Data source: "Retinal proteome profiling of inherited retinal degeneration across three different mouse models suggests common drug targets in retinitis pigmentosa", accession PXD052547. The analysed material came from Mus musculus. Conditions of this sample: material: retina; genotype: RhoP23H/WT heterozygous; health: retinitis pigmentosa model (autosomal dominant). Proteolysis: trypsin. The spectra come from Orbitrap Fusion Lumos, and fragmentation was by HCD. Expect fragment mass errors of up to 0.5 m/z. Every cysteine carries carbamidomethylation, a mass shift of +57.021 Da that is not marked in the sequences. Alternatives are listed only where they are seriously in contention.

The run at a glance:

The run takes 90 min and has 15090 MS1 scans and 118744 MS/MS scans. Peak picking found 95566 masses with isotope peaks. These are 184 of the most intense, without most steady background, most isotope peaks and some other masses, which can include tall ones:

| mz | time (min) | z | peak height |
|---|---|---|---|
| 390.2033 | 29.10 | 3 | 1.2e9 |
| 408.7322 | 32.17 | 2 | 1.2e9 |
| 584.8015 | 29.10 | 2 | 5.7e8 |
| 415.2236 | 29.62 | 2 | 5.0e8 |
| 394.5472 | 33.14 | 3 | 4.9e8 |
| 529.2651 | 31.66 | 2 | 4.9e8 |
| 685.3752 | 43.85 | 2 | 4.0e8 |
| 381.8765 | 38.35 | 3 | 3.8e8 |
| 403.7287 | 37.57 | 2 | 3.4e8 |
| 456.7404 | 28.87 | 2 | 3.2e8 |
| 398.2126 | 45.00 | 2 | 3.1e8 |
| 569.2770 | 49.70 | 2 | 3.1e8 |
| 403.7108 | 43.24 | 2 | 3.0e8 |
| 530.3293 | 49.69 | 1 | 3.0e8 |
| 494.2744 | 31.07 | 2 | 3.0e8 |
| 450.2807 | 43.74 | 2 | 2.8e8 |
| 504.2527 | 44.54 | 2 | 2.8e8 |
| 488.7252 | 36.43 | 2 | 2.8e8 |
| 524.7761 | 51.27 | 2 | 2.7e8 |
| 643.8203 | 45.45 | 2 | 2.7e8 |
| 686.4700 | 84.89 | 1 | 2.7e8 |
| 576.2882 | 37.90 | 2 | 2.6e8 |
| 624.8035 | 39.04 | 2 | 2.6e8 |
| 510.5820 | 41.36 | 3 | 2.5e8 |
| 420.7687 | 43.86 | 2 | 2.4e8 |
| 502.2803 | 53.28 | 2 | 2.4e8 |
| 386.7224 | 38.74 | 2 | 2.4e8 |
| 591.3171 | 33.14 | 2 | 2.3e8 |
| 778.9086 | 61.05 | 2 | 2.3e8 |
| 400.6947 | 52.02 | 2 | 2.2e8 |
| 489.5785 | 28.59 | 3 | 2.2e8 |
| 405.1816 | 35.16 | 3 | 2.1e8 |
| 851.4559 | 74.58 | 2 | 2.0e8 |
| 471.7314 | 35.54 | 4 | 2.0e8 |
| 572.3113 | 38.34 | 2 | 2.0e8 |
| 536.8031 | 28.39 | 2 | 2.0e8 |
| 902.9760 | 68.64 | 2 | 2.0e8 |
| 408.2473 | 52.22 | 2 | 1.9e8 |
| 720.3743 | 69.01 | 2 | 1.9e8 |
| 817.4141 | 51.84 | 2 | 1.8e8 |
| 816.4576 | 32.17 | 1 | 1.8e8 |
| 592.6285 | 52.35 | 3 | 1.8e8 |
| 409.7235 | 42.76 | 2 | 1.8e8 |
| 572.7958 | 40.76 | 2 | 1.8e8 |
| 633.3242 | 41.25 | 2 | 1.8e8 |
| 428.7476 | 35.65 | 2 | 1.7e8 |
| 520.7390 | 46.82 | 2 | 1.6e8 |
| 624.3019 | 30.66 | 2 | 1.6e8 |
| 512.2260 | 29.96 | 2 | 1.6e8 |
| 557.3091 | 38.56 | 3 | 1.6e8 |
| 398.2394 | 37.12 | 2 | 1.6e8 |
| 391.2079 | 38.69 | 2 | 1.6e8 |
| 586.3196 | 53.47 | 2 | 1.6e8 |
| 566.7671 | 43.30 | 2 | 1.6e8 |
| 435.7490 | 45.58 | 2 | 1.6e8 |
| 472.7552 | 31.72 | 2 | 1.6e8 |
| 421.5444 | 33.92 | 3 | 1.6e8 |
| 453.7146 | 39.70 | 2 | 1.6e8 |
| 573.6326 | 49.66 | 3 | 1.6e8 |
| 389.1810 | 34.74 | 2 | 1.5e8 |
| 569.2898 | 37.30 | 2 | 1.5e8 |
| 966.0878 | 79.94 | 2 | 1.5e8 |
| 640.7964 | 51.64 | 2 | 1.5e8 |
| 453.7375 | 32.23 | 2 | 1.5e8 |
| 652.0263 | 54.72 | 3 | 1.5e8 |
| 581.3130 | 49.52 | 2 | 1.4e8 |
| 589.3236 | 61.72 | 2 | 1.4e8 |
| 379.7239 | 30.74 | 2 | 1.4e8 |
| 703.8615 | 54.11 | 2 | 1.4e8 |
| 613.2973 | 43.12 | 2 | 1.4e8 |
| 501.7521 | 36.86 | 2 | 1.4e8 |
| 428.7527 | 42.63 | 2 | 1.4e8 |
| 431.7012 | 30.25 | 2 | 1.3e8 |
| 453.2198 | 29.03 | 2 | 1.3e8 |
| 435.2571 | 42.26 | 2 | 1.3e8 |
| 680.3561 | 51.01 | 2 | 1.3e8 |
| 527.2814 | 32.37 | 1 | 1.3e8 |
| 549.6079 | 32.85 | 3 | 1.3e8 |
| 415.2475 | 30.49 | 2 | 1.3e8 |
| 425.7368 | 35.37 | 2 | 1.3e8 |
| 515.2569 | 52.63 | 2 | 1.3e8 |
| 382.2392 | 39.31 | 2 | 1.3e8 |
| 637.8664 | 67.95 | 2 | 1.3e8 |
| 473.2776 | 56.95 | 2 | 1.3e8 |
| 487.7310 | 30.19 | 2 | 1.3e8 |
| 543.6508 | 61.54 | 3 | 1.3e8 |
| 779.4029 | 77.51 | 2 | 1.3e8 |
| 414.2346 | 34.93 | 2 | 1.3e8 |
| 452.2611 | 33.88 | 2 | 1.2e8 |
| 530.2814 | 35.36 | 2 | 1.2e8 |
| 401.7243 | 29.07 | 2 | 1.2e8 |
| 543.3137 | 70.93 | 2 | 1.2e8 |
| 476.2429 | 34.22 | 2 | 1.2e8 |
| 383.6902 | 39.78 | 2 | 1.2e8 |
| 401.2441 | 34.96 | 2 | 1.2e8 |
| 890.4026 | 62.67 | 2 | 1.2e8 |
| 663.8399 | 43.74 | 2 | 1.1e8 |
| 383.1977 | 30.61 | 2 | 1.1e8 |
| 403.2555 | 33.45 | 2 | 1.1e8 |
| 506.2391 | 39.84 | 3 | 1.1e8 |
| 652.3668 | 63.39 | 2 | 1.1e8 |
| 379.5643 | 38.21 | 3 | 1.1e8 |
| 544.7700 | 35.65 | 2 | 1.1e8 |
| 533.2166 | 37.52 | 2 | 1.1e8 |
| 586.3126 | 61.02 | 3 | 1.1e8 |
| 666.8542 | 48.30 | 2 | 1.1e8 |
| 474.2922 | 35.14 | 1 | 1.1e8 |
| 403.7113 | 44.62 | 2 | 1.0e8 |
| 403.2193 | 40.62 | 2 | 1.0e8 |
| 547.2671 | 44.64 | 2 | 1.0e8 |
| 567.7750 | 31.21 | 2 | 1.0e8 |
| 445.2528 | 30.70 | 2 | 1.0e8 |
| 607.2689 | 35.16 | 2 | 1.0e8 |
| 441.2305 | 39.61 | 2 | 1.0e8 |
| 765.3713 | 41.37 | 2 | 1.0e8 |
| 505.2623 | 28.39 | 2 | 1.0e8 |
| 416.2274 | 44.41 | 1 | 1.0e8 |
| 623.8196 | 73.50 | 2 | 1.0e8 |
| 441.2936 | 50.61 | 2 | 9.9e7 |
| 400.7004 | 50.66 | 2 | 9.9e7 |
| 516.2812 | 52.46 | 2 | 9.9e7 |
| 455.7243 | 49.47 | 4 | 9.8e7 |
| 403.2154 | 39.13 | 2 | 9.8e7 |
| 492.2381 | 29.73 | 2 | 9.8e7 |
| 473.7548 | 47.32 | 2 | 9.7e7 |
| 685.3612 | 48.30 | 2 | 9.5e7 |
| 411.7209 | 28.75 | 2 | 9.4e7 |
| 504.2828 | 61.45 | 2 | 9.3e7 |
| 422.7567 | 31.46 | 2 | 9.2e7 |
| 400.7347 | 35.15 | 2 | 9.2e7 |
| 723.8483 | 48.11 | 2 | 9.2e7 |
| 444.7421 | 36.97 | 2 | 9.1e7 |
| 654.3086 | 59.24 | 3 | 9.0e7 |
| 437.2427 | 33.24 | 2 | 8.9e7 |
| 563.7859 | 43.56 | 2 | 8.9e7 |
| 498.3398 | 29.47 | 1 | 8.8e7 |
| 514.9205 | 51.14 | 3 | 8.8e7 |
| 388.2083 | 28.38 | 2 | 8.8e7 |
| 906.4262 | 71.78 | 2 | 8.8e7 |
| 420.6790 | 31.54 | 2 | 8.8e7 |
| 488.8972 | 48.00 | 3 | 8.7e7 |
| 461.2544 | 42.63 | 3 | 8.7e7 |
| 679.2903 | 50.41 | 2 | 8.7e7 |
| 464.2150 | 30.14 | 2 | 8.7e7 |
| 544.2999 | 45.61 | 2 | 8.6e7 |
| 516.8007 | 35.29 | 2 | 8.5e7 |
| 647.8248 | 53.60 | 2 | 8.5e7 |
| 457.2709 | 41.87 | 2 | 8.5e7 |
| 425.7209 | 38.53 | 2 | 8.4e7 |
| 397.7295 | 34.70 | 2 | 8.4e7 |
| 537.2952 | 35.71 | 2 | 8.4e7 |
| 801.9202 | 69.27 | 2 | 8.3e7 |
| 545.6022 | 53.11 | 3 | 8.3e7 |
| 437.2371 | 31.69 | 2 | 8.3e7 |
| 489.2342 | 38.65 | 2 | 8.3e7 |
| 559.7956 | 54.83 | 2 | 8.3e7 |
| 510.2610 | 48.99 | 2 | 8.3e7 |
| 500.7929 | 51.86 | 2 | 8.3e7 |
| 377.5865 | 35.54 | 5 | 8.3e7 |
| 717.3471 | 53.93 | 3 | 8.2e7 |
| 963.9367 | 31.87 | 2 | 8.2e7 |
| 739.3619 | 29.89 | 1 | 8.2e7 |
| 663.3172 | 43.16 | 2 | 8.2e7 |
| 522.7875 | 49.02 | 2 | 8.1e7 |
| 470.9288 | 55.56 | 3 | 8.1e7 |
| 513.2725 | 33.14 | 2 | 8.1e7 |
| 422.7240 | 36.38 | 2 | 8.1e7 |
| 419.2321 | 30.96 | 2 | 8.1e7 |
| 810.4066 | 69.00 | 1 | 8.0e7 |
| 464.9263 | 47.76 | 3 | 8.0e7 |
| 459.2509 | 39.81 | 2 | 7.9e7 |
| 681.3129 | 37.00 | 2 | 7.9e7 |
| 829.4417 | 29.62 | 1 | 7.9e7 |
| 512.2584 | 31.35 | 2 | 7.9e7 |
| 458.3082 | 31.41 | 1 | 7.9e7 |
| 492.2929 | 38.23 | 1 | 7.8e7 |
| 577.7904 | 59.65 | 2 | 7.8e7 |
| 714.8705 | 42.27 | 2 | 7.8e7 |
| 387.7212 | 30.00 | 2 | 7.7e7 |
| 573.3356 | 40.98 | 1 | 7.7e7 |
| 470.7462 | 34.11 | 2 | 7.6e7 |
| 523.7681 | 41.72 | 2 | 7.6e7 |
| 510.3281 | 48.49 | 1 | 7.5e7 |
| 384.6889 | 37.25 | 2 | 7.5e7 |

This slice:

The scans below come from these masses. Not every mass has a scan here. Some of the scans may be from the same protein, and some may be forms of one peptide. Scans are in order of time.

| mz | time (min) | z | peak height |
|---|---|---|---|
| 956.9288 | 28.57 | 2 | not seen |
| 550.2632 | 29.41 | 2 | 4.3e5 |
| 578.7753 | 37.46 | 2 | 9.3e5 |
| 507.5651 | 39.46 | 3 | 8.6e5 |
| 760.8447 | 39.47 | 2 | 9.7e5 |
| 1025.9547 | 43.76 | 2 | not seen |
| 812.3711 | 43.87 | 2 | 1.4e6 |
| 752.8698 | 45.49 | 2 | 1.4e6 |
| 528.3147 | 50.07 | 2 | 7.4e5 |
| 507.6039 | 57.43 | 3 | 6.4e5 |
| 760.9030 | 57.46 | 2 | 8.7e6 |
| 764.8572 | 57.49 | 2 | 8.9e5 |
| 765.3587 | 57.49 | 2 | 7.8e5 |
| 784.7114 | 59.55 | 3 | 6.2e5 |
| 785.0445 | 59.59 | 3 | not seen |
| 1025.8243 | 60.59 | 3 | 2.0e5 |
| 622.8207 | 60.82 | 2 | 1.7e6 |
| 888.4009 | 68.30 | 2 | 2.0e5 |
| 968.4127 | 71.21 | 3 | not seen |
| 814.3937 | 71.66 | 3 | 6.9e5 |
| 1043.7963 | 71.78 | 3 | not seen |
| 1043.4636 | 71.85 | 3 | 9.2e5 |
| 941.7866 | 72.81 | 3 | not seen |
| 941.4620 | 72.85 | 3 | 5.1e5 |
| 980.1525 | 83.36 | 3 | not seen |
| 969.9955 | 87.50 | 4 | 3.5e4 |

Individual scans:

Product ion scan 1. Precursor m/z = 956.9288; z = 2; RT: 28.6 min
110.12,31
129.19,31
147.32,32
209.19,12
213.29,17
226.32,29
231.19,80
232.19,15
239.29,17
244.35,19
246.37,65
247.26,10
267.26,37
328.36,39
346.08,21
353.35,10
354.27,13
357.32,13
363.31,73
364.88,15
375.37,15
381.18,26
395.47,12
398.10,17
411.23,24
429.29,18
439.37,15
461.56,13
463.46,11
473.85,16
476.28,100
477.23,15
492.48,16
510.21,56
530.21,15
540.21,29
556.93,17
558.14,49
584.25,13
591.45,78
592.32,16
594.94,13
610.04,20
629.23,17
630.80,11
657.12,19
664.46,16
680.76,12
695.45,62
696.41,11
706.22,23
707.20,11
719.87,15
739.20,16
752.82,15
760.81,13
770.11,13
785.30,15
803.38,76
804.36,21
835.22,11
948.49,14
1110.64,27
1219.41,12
Annotation:
147.32: y1
246.37: y2
375.37: y3
476.28: y4
591.45: y5
706.22: y6
803.38: y7
610.04: y11(2+)
244.35: b2
381.18: b3
510.21: b4
695.45: b6
1110.64: b10
770.11: b14(2+)
129.19: y1-H2O
357.32: y3-H2O
226.32: b2-H2O
363.31: b3-H2O
492.48: b4-H2O
353.35: a3
110.12: imm. H
477.23: y4 M+1
592.32: y5 M+1
696.41: b6 M+1
707.20: y6 M+1
804.36: y7 M+1
Possible peptides: {"DKHEGQGETQPDDTEVK": "very strong, 99%"}

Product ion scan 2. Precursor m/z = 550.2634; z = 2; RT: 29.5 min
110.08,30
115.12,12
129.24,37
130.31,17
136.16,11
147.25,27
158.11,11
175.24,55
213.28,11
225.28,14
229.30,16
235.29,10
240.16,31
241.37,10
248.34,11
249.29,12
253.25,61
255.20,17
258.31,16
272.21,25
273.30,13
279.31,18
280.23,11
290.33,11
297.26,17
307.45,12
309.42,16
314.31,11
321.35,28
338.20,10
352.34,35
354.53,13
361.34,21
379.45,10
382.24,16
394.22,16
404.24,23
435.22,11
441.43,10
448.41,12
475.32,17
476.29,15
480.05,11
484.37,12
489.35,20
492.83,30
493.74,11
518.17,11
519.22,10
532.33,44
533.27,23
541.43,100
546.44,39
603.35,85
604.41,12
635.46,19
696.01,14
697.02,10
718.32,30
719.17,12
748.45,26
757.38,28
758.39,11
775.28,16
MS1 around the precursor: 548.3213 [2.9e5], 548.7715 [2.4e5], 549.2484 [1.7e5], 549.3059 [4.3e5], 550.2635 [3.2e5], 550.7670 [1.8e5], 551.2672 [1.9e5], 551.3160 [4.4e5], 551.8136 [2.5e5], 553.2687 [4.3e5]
Annotation:
147.25: y1
404.24: y4
475.32: y5
635.46: y6
748.45: y7
253.25: b2
352.34: b3
129.24: y1-H2O
258.31: y2-H2O
235.29: b2-H2O
225.28: a2
541.43: precursor-H2O(2+)
110.08: imm. H
Possible peptides: {"DHVICAGAEK": "very strong, 99%"}

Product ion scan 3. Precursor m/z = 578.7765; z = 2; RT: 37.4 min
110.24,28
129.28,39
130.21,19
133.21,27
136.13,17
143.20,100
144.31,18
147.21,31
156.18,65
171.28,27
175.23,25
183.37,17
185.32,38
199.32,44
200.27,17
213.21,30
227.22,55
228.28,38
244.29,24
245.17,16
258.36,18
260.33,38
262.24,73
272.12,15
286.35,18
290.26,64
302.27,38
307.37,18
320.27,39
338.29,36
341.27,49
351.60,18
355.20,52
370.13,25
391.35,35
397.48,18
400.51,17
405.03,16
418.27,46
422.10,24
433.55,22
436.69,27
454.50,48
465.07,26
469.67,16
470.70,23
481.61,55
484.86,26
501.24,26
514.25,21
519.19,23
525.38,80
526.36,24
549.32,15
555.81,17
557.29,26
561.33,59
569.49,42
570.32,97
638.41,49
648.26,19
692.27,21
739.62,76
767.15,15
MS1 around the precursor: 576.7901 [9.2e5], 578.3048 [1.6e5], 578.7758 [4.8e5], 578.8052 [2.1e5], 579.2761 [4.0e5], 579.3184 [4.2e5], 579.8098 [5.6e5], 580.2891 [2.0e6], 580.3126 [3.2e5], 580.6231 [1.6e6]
Annotation:
156.18: y1
227.22: y2
355.20: y3
454.50: y4
525.38: y5
638.41: y6
739.62: y7
290.26: b2
418.27: b3
519.19: b4
272.12: b2-H2O
501.24: b4-H2O
133.21: a1
262.24: a2
110.24: imm. H
526.36: y5 M+1
Possible peptides: {"CEQTLAVQAH": "very strong, 99%"}

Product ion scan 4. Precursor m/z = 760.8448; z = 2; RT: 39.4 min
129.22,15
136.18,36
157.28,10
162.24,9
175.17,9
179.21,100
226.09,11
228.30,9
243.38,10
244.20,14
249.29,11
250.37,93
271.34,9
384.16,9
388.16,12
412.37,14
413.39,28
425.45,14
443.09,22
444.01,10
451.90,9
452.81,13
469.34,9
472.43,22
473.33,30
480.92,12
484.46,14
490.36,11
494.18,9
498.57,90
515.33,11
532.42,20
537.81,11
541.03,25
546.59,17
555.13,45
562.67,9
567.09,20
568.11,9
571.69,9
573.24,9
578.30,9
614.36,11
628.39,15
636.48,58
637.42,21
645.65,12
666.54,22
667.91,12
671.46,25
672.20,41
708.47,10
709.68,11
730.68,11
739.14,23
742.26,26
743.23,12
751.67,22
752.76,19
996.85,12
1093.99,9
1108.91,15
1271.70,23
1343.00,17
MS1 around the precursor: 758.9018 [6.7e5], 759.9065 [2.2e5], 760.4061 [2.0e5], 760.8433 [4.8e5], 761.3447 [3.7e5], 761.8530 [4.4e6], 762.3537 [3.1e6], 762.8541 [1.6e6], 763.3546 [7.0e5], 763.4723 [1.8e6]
Annotation:
179.21: y1
250.37: y2
413.39: y3
244.20: b2
666.54: b6
498.57: b9(2+)
1108.91: b10
555.13: b10(2+)
1271.70: b11
1343.00: b12
672.20: b12(2+)
636.48: y5-H2O or b11(2+)
136.18: imm. Y
Possible peptides: {"KDHADVSNQLYAC": "very strong, 99%"}

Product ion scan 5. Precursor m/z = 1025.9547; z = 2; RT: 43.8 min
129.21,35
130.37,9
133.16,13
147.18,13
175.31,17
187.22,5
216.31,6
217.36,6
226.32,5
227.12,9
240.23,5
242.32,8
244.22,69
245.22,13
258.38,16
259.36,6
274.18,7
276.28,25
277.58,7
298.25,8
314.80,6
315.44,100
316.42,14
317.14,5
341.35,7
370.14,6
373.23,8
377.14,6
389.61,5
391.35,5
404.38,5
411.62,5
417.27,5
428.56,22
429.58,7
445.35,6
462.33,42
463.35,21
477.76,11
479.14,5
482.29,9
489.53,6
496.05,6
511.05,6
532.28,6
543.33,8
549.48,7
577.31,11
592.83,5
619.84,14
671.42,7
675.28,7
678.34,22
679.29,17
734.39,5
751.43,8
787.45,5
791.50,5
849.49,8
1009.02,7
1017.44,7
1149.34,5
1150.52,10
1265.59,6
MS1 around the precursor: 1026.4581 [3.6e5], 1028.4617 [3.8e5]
Annotation:
147.18: y1
276.28: y2
462.33: y4
577.31: y5
678.34: y6
791.50: y7
244.22: b2
315.44: b3
671.42: b6
129.21: y1-H2O
445.35: y4-NH3
226.32: b2-H2O
227.12: b2-NH3
298.25: b3-NH3
216.31: a2
Possible peptides: {"DQALKDDDAETGLTDGEEK with an M+1 precursor": "weak, 50%"}

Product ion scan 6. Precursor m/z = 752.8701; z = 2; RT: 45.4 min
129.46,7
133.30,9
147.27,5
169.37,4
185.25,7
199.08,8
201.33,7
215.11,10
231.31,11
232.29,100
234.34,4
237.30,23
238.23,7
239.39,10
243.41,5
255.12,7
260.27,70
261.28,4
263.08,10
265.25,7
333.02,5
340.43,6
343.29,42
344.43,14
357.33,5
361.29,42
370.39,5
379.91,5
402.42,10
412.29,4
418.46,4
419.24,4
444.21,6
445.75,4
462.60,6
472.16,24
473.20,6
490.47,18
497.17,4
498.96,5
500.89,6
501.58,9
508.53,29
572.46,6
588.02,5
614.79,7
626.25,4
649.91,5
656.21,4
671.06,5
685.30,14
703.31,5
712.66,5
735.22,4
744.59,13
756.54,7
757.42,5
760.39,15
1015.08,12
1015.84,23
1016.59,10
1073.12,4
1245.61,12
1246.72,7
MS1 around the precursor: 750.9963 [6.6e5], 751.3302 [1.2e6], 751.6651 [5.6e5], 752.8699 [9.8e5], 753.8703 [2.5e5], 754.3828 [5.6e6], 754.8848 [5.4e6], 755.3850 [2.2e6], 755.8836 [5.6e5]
Annotation:
418.46: y4
1015.84: y10
508.53: y10(2+)
1245.61: y12
260.27: b3
490.47: b5
185.25: b2-H2O
343.29: b4-H2O
472.16: b5-H2O
232.29: a3
361.29: y3 or b4
473.20: b5-H2O M+1
1246.72: y12 M+1
Possible peptides: {"TTGTERDGVAVGGER": "strong, 90%"}

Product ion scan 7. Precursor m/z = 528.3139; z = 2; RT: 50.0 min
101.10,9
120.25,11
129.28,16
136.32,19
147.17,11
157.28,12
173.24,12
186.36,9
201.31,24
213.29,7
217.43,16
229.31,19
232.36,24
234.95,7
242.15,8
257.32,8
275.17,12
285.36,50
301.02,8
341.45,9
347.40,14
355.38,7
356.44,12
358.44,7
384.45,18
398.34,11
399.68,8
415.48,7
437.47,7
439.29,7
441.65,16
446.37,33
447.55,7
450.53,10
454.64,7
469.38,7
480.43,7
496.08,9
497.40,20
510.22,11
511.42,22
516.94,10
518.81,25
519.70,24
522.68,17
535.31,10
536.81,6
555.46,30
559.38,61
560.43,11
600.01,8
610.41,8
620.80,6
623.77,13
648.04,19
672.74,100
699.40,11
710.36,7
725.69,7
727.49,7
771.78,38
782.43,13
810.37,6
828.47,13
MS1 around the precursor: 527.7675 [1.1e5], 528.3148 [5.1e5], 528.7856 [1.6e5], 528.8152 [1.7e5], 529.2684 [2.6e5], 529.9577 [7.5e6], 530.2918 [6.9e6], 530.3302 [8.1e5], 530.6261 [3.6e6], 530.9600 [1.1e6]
Annotation:
232.36: y2
347.40: y3
446.37: y4
559.38: y5
672.74: y6
771.78: y7
450.53: y8(2+)
157.28: b2
285.36: b3
384.45: b4
497.40: b5
610.41: b6
480.43: b5-NH3
129.28: a2
257.32: a3
356.44: a4
447.55: y4 M+1
560.43: y5 M+1
Possible peptides: {"VGQVLLVDGR": "very strong, 99%"}

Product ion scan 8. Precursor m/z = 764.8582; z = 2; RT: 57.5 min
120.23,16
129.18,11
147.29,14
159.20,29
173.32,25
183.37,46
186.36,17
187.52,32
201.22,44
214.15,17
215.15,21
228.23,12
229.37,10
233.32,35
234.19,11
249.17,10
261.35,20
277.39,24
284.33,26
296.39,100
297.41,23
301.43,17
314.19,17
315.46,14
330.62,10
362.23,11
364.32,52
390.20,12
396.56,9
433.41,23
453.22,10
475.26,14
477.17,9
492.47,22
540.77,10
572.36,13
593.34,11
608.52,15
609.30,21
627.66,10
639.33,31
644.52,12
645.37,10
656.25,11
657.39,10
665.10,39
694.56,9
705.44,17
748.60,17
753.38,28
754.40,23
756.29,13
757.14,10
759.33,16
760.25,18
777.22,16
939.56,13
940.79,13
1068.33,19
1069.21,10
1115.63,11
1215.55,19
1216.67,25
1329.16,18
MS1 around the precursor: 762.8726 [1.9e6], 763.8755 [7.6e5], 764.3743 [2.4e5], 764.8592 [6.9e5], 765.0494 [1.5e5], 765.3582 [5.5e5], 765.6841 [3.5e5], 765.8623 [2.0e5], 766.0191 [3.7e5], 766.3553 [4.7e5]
Annotation:
147.29: y1
364.32: y3
492.47: y4
639.33: y5
753.38: y6
939.56: y8
1068.33: y9
1215.55: y10
608.52: y10(2+)
665.10: y11(2+)
201.22: b2
314.19: b3
129.18: y1-H2O
475.26: y4-NH3
296.39: b3-H2O
572.36: b5-H2O
173.32: a2
433.41: a4
120.23: imm. F
1069.21: y9 M+1
Possible peptides: {"VTLFEGENFQGCK": "very strong, 99%"}

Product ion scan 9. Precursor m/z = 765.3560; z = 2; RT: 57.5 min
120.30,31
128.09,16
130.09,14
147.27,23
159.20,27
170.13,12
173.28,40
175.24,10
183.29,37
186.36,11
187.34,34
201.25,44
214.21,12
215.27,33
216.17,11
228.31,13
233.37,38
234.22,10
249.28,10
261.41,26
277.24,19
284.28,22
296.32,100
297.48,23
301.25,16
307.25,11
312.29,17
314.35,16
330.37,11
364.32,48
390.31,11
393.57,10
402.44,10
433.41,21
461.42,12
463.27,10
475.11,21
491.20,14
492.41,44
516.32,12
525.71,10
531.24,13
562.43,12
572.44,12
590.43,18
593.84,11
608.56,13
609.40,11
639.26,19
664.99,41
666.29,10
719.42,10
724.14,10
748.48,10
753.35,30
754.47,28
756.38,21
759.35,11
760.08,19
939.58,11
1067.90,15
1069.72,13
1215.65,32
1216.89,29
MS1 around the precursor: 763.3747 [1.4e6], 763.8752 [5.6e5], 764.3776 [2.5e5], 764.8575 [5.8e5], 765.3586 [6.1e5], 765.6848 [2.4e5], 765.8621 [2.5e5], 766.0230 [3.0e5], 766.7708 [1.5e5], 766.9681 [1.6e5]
Annotation:
147.27: y1
307.25: y2
364.32: y3
492.41: y4
753.35: y6
939.58: y8
1215.65: y10
608.56: y10(2+)
664.99: y11(2+)
201.25: b2
314.35: b3
461.42: b4
590.43: b5
183.29: b2-H2O
296.32: b3-H2O
572.44: b5-H2O
173.28: a2
433.41: a4
562.43: a5
748.48: a7
120.30: imm. F
Possible peptides: {"VTLFEGENFQGCK with an M+1 precursor": "moderate, 75%", "VTLFEGEN(deam)FQGCK": "very weak, 10%"}
A deamidated peptide is hard to tell from a heavier isotope of the unmodified one.

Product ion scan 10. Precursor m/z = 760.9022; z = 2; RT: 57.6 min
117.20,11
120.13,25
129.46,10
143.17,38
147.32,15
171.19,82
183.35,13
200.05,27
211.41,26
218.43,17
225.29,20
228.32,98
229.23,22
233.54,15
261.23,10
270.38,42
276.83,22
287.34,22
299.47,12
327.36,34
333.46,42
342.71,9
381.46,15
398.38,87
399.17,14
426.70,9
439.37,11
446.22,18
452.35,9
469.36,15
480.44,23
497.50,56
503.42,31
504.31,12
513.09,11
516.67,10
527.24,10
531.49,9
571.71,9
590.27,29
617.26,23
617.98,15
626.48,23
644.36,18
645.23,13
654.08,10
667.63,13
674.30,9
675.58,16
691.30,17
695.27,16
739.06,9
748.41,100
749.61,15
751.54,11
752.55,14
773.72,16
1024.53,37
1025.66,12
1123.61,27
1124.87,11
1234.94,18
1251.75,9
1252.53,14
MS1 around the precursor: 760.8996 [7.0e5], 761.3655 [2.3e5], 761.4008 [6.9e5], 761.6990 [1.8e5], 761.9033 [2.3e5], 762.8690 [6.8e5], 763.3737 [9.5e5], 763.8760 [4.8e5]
Annotation:
147.32: y1
218.43: y2
333.46: y3
446.22: y4
503.42: y5
590.27: y6
691.30: y7
748.41: y8
439.37: y9(2+)
1024.53: y10
513.09: y10(2+)
1123.61: y11
1251.75: y12
171.19: b2
270.38: b3
398.38: b4
497.50: b5
644.36: b6
674.30: y7-NH3
381.46: b4-NH3
480.44: b5-NH3
143.17: a2
469.36: a5
626.48: b6-H2O or y12(2+)
120.13: imm. F
504.31: y5 M+1
749.61: y8 M+1
1025.66: y10 M+1
Possible peptides: {"AVVQVFEGTSGIDAK": "very strong, 99%"}

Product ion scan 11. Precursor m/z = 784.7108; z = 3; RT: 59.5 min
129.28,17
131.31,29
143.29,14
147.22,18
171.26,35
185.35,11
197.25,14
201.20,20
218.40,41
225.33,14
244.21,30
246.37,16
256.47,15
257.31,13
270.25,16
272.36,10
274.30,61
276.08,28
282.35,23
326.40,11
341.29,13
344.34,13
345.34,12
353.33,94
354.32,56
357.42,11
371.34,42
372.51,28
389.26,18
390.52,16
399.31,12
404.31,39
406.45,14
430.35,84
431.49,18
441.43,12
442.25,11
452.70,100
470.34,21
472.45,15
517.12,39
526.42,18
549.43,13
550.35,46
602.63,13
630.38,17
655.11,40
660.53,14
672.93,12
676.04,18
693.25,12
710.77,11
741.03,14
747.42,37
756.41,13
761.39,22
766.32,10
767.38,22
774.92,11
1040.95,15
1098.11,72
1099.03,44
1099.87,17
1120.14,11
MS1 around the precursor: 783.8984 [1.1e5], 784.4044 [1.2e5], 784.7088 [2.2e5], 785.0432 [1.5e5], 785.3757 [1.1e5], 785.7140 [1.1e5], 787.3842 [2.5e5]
Annotation:
147.22: y1
218.40: y2
430.35: y4
526.42: y9(2+)
676.04: y12(2+)
1120.14: y20(2+)
747.42: y20(3+)
274.30: b2
389.26: b3
517.12: b4
630.38: b5
129.28: y1-H2O
201.20: y2-NH3
549.43: b10-H2O(2+)
246.37: a2
431.49: y4 M+1
Possible peptides: {"ICDQISDAVLDAHLQQDPDAK": "very strong, 99%"}

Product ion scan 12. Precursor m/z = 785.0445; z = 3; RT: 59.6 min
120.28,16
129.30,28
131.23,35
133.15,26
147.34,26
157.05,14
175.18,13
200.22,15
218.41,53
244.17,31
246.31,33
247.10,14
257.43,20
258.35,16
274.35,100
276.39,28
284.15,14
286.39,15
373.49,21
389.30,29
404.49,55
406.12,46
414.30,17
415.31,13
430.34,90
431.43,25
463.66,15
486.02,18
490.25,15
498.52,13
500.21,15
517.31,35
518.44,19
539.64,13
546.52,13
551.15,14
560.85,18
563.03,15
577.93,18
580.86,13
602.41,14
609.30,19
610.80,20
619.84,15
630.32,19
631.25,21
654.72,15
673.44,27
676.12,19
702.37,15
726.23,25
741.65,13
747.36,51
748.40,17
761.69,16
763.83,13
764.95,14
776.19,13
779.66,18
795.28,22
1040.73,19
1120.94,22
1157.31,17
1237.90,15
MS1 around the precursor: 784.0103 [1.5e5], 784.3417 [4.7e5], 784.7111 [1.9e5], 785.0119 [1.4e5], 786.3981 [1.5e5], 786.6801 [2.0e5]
Annotation:
147.34: y1
218.41: y2
430.34: y4
673.44: y6
676.12: y12(2+)
747.36: y20(3+)
274.35: b2
389.30: b3
517.31: b4
630.32: b5
246.31: a2
602.41: a5
431.43: y4 M+1
Possible peptides: {"ICDQISDAVLDAHLQQDPDAK with an M+1 precursor": "moderate, 80%", "ICDQISDAVLDAHLQ(deam)QDPDAK": "very weak, 5%"}
A deamidated peptide is hard to tell from a heavier isotope of the unmodified one.

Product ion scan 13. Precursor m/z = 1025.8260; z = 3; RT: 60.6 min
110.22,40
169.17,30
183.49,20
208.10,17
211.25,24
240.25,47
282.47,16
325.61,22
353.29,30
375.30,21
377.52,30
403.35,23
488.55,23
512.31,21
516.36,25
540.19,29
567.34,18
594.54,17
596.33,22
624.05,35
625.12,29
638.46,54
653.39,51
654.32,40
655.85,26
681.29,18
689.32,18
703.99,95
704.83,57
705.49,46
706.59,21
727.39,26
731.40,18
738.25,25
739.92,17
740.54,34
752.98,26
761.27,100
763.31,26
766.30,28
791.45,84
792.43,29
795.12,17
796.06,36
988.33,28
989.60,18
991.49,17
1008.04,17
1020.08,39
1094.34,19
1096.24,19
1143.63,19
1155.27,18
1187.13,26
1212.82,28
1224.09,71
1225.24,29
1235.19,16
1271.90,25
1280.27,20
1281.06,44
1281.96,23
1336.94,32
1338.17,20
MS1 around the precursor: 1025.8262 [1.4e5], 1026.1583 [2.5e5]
Annotation:
377.52: y3
791.45: y7
1094.34: y10
1336.94: y12
1155.27: y21(2+)
1280.27: y23(2+)
211.25: b2
353.29: b4
516.36: b5
653.39: b6
766.30: b7
761.27: b14(2+)
110.22: imm. H
792.43: y7 M+1
Possible peptides: {"IPAAYHLVSQGHMDAFLESSESPTETTR with an M+1 precursor": "moderate, 75%", "IPAAYHLVSQ(deam)GHMDAFLESSESPTETTR": "very weak, 10%"}
A deamidated peptide is hard to tell from a heavier isotope of the unmodified one.

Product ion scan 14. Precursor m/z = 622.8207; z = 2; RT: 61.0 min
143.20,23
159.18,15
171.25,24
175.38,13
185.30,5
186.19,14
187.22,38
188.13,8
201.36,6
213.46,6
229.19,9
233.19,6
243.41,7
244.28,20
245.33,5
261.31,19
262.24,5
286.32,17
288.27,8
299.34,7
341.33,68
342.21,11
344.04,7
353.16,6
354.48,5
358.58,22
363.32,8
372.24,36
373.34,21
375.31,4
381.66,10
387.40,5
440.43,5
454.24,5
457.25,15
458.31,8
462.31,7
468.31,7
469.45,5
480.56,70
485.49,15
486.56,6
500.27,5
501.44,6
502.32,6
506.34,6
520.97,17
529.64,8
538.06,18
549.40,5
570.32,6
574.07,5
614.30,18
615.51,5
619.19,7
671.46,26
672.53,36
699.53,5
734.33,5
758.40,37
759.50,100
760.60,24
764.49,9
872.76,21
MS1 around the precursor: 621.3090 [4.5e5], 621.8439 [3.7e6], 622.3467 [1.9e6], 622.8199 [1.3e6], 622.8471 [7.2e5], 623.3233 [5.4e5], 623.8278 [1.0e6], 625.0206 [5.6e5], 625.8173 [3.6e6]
Annotation:
244.28: y2
614.30: y6
671.46: y7
229.19: b3
758.40: y8 or b8
Possible peptides: {"GNGQESGKKGGPK with an M+1 precursor": "weak, 60%", "GN(deam)GQESGKKGGPK": "very weak, 25%"}

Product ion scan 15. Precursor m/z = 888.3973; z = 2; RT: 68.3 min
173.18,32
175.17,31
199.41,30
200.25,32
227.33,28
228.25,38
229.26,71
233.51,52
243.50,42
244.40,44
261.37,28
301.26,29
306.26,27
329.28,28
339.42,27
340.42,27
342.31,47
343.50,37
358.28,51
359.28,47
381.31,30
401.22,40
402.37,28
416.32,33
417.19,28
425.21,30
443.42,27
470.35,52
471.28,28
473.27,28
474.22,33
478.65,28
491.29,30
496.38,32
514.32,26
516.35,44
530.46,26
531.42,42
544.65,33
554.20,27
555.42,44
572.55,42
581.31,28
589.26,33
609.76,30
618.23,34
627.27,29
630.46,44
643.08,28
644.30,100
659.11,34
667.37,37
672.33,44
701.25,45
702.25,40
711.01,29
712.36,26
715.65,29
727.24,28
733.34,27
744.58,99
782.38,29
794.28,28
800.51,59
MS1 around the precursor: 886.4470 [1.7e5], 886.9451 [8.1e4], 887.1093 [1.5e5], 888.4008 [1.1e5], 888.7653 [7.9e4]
Annotation:
589.26: y5
173.18: b2
301.26: b3
416.32: b4
531.42: b5
644.30: b6
701.25: b7
800.51: b8
329.28: y3-H2O
514.32: b5-NH3
627.27: b6-NH3
782.38: b8-H2O
Possible peptides: {"GDQDDLGVNCLQNNLT": "very strong, 99%"}

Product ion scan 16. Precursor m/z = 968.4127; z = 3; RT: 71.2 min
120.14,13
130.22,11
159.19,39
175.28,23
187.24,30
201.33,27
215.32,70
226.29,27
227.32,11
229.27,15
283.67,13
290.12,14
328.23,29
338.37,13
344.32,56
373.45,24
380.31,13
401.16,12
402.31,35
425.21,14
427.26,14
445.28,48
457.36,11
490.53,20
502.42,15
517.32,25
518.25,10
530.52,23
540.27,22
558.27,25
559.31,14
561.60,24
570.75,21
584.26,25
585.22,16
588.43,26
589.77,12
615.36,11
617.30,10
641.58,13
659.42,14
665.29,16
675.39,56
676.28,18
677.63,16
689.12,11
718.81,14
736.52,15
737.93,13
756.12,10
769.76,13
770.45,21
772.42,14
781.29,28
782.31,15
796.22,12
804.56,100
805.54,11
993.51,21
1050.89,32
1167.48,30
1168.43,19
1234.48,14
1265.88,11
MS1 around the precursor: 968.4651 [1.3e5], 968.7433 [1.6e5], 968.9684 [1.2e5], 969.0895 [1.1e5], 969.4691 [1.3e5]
Annotation:
175.28: y1
402.31: y3
517.32: y4
588.43: y5
675.39: y6
338.37: y6(2+)
1234.48: y10
756.12: y12(2+)
380.31: b4
665.29: b7
736.52: b8
1167.48: b11
584.26: b11(2+)
770.45: b14(2+)
120.14: imm. F
159.19: imm. W
518.25: y4 M+1
676.28: y6 M+1
1168.43: b11 M+1
Possible peptides: {"ANHGPGMAMNWPQFEDEEWSADLNR with an M+1 precursor": "weak, 55%", "ANHGPGMAMNWPQ(deam)FEDEEWSADLNR": "very weak, 20%", "ANHGPGMAMN(deam)WPQFEDEEWSADLNR": "very weak, 5%"}

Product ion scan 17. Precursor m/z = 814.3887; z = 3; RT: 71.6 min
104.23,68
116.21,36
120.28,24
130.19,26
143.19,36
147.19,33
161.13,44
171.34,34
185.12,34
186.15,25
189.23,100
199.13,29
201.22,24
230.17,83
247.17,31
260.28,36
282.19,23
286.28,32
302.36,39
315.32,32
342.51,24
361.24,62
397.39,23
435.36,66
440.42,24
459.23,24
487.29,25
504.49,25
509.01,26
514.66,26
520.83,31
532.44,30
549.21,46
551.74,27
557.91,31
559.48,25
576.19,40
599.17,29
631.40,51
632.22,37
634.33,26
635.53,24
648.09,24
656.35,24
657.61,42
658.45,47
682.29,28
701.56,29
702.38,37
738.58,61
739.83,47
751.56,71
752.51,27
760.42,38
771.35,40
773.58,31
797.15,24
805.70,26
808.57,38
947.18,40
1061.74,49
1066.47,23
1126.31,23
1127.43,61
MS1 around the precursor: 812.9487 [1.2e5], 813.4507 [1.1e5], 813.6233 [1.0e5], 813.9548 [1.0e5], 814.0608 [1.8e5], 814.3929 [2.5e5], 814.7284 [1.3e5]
Annotation:
147.19: y1
260.28: y2
634.33: y5
771.35: y6
682.29: y11(2+)
947.18: y16(2+)
1061.74: y18(2+)
1127.43: y19(2+)
189.23: b2
435.36: b4
549.21: b5
130.19: y1-NH3
648.09: b12-H2O(2+)
161.13: a2
808.57: precursor-H2O(3+)
104.23: imm. M
120.28: imm. F
Possible peptides: {"STMDNPTTTQ(deam)YANLMHNFILK": "weak, 55%", "STMDNPTTTQYAN(deam)LMHNFILK": "very weak, 25%", "STMDNPTTTQYANLMHNFILK with an M+1 precursor": "very weak, 10%", "STMDN(deam)PTTTQYANLMHNFILK": "very weak, 5%"}

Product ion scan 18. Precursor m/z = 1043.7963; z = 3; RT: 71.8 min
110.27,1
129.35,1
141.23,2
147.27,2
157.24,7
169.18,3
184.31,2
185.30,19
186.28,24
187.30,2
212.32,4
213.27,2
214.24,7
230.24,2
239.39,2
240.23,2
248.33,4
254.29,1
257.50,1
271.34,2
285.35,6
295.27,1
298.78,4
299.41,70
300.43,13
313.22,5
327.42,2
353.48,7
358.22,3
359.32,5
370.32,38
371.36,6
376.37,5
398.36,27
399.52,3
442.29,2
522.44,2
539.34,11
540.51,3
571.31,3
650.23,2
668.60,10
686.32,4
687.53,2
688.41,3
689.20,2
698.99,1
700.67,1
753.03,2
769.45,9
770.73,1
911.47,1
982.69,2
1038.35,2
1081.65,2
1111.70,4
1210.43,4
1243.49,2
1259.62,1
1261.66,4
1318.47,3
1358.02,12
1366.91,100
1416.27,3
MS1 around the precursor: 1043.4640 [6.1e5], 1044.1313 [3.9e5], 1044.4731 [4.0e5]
Annotation:
248.33: y2
376.37: y3
539.34: y4
668.60: y5
769.45: y6
1111.70: y9
1210.43: y19(2+)
1318.47: y21(2+)
1366.91: y22(2+)
1416.27: y23(2+)
982.69: y24(3+)
185.30: b2
299.41: b3
398.36: b4
358.22: y3-H2O
359.32: y3-NH3
157.24: a2
271.34: a3
370.32: a4
1358.02: y11 or y22-H2O(2+)
110.27: imm. H
399.52: b4 M+1
540.51: y4 M+1
Possible peptides: {"IANVPN(deam)TEEDEHFCDFVDNLTEYQTK": "moderate, 65%", "IANVPNTEEDEHFCDFVDNLTEYQTK with an M+1 precursor": "very weak, 5%"}
A deamidated peptide is hard to tell from a heavier isotope of the unmodified one.

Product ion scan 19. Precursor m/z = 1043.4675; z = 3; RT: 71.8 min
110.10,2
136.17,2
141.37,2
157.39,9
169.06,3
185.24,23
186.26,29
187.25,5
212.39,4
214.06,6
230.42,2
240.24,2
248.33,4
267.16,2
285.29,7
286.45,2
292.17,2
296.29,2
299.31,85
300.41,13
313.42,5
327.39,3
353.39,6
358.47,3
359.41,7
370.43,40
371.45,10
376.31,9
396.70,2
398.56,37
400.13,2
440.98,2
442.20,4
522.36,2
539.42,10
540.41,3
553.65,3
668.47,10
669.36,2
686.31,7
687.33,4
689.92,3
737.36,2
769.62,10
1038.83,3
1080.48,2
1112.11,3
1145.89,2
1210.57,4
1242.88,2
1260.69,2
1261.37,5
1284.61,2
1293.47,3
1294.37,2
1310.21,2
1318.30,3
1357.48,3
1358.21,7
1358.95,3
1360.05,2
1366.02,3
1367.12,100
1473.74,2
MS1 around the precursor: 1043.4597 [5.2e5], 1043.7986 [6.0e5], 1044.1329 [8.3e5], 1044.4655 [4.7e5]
Annotation:
248.33: y2
376.31: y3
539.42: y4
668.47: y5
769.62: y6
185.24: b2
299.31: b3
398.56: b4
359.41: y3-NH3
522.36: y4-NH3
157.39: a2
370.43: a4
136.17: imm. Y
540.41: y4 M+1
669.36: y5 M+1
Possible peptides: {"IANVPNTEEDEHFCDFVDNLTEYQTK": "very strong, 99%"}

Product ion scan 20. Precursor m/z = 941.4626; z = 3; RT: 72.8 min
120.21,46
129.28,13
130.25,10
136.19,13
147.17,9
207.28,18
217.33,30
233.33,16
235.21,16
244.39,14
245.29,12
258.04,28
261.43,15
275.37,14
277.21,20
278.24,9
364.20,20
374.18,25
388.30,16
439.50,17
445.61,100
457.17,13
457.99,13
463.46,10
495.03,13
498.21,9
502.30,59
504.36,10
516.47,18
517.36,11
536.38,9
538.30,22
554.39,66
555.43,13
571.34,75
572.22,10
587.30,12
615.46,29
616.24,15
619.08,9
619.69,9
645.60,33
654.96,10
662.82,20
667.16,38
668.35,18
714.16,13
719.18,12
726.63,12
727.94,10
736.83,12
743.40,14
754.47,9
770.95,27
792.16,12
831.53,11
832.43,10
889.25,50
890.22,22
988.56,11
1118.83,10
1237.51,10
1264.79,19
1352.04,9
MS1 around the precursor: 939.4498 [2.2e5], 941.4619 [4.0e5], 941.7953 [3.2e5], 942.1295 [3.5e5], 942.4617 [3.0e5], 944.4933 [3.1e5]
Annotation:
147.17: y1
275.37: y2
388.30: y3
516.47: y4
645.60: y5
889.25: y7
445.61: y7(2+)
988.56: y8
495.03: y8(2+)
1264.79: y10
457.17: b4
571.34: b5
831.53: b7
1237.51: b10
662.82: b11(2+)
736.83: b12(2+)
770.95: b13-H2O(2+)
120.21: imm. F
136.19: imm. Y
572.22: b5 M+1
890.22: y7 M+1
Possible peptides: {"KNTLNPYYNESFSFEVPFEQIQK": "very strong, 99%"}

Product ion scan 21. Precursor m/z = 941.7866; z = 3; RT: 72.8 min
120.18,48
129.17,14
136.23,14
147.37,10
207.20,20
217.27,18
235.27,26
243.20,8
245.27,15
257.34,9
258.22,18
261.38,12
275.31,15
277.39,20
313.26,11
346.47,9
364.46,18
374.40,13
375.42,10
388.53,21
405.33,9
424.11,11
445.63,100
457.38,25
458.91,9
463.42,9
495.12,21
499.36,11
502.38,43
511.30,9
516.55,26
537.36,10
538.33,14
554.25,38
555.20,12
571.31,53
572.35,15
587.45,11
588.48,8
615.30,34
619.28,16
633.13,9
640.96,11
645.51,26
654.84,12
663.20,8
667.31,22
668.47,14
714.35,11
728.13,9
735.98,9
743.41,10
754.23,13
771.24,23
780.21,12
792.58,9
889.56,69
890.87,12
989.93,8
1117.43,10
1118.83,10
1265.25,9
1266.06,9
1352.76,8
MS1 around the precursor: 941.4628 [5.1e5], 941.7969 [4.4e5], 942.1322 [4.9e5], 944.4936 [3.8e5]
Annotation:
147.37: y1
275.31: y2
516.55: y4
645.51: y5
792.58: y6
889.56: y7
445.63: y7(2+)
495.12: y8(2+)
633.13: y10(2+)
243.20: b2
457.38: b4
571.31: b5
258.22: y2-NH3
728.13: b12-H2O(2+)
120.18: imm. F
136.23: imm. Y
572.35: b5 M+1
Possible peptides: {"KNTLNPYYN(deam)ESFSFEVPFEQIQK": "weak, 40%"}

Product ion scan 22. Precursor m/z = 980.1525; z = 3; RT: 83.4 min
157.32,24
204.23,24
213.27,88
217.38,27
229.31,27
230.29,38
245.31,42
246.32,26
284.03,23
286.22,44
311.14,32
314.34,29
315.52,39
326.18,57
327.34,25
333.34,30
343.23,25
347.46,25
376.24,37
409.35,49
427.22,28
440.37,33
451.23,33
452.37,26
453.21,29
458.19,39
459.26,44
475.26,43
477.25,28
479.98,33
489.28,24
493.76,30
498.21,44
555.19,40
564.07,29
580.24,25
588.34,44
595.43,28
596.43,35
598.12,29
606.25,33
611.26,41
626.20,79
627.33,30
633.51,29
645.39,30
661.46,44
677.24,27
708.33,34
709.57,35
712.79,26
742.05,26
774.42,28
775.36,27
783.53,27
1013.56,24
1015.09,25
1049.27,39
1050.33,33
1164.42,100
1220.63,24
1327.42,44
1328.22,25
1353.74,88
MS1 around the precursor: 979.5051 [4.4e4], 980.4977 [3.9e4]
Annotation:
204.23: y2
333.34: y3
661.46: y6
774.42: y7
1164.42: y21(2+)
1220.63: y22(2+)
286.22: b3
498.21: b5
611.26: b6
Possible peptides: {"GDIPDLTQAPSSLMETLEQHLNTLEGK with an M+1 precursor": "weak, 55%", "GDIPDLTQ(deam)APSSLMETLEQHLNTLEGK": "very weak, 25%", "GDIPDLTQAPSSLMETLEQ(deam)HLNTLEGK": "very weak, 5%"}

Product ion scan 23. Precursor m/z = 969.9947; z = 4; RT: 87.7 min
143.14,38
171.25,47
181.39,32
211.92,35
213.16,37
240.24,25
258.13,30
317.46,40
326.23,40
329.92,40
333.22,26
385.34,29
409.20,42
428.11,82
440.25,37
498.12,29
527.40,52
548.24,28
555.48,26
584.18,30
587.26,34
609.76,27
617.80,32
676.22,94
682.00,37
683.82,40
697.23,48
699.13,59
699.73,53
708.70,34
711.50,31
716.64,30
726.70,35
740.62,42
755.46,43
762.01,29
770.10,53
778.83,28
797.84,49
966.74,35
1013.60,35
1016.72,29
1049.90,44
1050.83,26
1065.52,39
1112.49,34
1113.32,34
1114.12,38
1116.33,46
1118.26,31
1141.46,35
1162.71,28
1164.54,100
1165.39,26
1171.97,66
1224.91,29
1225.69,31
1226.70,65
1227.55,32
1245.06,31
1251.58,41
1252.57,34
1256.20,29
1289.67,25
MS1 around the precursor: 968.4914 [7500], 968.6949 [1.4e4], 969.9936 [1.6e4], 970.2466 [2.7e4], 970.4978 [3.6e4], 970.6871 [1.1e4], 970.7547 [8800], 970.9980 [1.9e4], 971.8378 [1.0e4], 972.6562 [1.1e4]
Annotation:
333.22: y3
1049.90: y19(2+)
1164.54: y21(2+)
171.25: b2
428.11: b4
527.40: b5
584.18: b6
697.23: b7
1112.49: b11
1225.69: b12
1118.26: b22(2+)
1016.72: y28-H2O(3+)
1289.67: b25-H2O(2+)
143.14: a2
Possible peptides: {"VAEQVGIDKGDIPDLTQAPSSLMETLEQHLNTLEGK": "strong, 90%"}

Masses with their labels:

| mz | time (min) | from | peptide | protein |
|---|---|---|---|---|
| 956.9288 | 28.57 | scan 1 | DKHEGQGETQPDDTEVK | Slc24a1 |
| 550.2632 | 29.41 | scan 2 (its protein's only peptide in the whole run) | DHVICAGAEK | Wdr89 (rests on one peptide) |
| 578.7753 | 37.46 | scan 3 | CEQTLAVQAH | A2m |
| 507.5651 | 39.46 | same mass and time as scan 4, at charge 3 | KDHADVSNQLYAC | Atp6v1b2 |
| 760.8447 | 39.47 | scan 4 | KDHADVSNQLYAC | Atp6v1b2 |
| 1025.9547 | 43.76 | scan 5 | DQALKDDDAETGLTDGEEK with an M+1 precursor (uncertain) | Syt1, if the peptide is right |
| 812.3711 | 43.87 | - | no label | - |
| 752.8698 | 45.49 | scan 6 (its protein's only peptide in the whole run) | TTGTERDGVAVGGER | Xkr7 (rests on one peptide) |
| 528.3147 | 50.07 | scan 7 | VGQVLLVDGR | A2m |
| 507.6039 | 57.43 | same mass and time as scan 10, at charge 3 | AVVQVFEGTSGIDAK | Atp6v1b2 |
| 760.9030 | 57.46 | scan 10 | AVVQVFEGTSGIDAK | Atp6v1b2 |
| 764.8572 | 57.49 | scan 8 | VTLFEGENFQGCK | Cryba2 |
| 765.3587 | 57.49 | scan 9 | VTLFEGENFQGCK with an M+1 precursor (uncertain) | Cryba2 |
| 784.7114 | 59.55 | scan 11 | ICDQISDAVLDAHLQQDPDAK | Mat2a |
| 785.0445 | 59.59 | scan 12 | ICDQISDAVLDAHLQQDPDAK with an M+1 precursor (uncertain) | Mat2a |
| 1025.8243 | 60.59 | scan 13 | IPAAYHLVSQGHMDAFLESSESPTETTR with an M+1 precursor (uncertain) | A2m |
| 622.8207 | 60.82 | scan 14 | GNGQESGKKGGPK with an M+1 precursor (modification uncertain) | Rab3gap1 |
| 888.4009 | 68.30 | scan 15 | GDQDDLGVNCLQNNLT | Cspg5 (or a close relative) |
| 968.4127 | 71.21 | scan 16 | ANHGPGMAMNWPQFEDEEWSADLNR with an M+1 precursor (modification uncertain) | a variant or close relative of Pacsin2 |
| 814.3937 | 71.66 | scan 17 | STMDNPTTTQ(deam)YANLMHNFILK (modification uncertain) | Dynlrb1 |
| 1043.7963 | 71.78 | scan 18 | IANVPN(deam)TEEDEHFCDFVDNLTEYQTK (uncertain) | Pde6a, if the peptide is right |
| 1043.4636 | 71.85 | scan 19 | IANVPNTEEDEHFCDFVDNLTEYQTK | Pde6a |
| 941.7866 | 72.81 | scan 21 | KNTLNPYYN(deam)ESFSFEVPFEQIQK (only a guess) | Syt1, if the peptide is right |
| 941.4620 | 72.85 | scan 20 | KNTLNPYYNESFSFEVPFEQIQK | Syt1 |
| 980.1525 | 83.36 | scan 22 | GDIPDLTQAPSSLMETLEQHLNTLEGK with an M+1 precursor (modification uncertain) | Snap91 |
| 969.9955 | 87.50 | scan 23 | VAEQVGIDKGDIPDLTQAPSSLMETLEQHLNTLEGK | Snap91 |

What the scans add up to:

- Scans 3, 7 and 13: 3 peptides of Alpha-2-macroglobulin-P (A2m, Q6GQT1). These scans cover residues 372-381, 476-485 and 705-732 of its 1474 residues.
- Scans 4 and 10: 2 peptides of V-type proton ATPase subunit B, brain isoform (Atp6v1b2, P62814). These scans cover residues 94-108 and 413-425 of its 511 residues.
- Scans 22 and 23: 2 peptides of Clathrin coat assembly protein AP180 (Snap91, Q61548). These scans cover residues 253-288 of its 901 residues.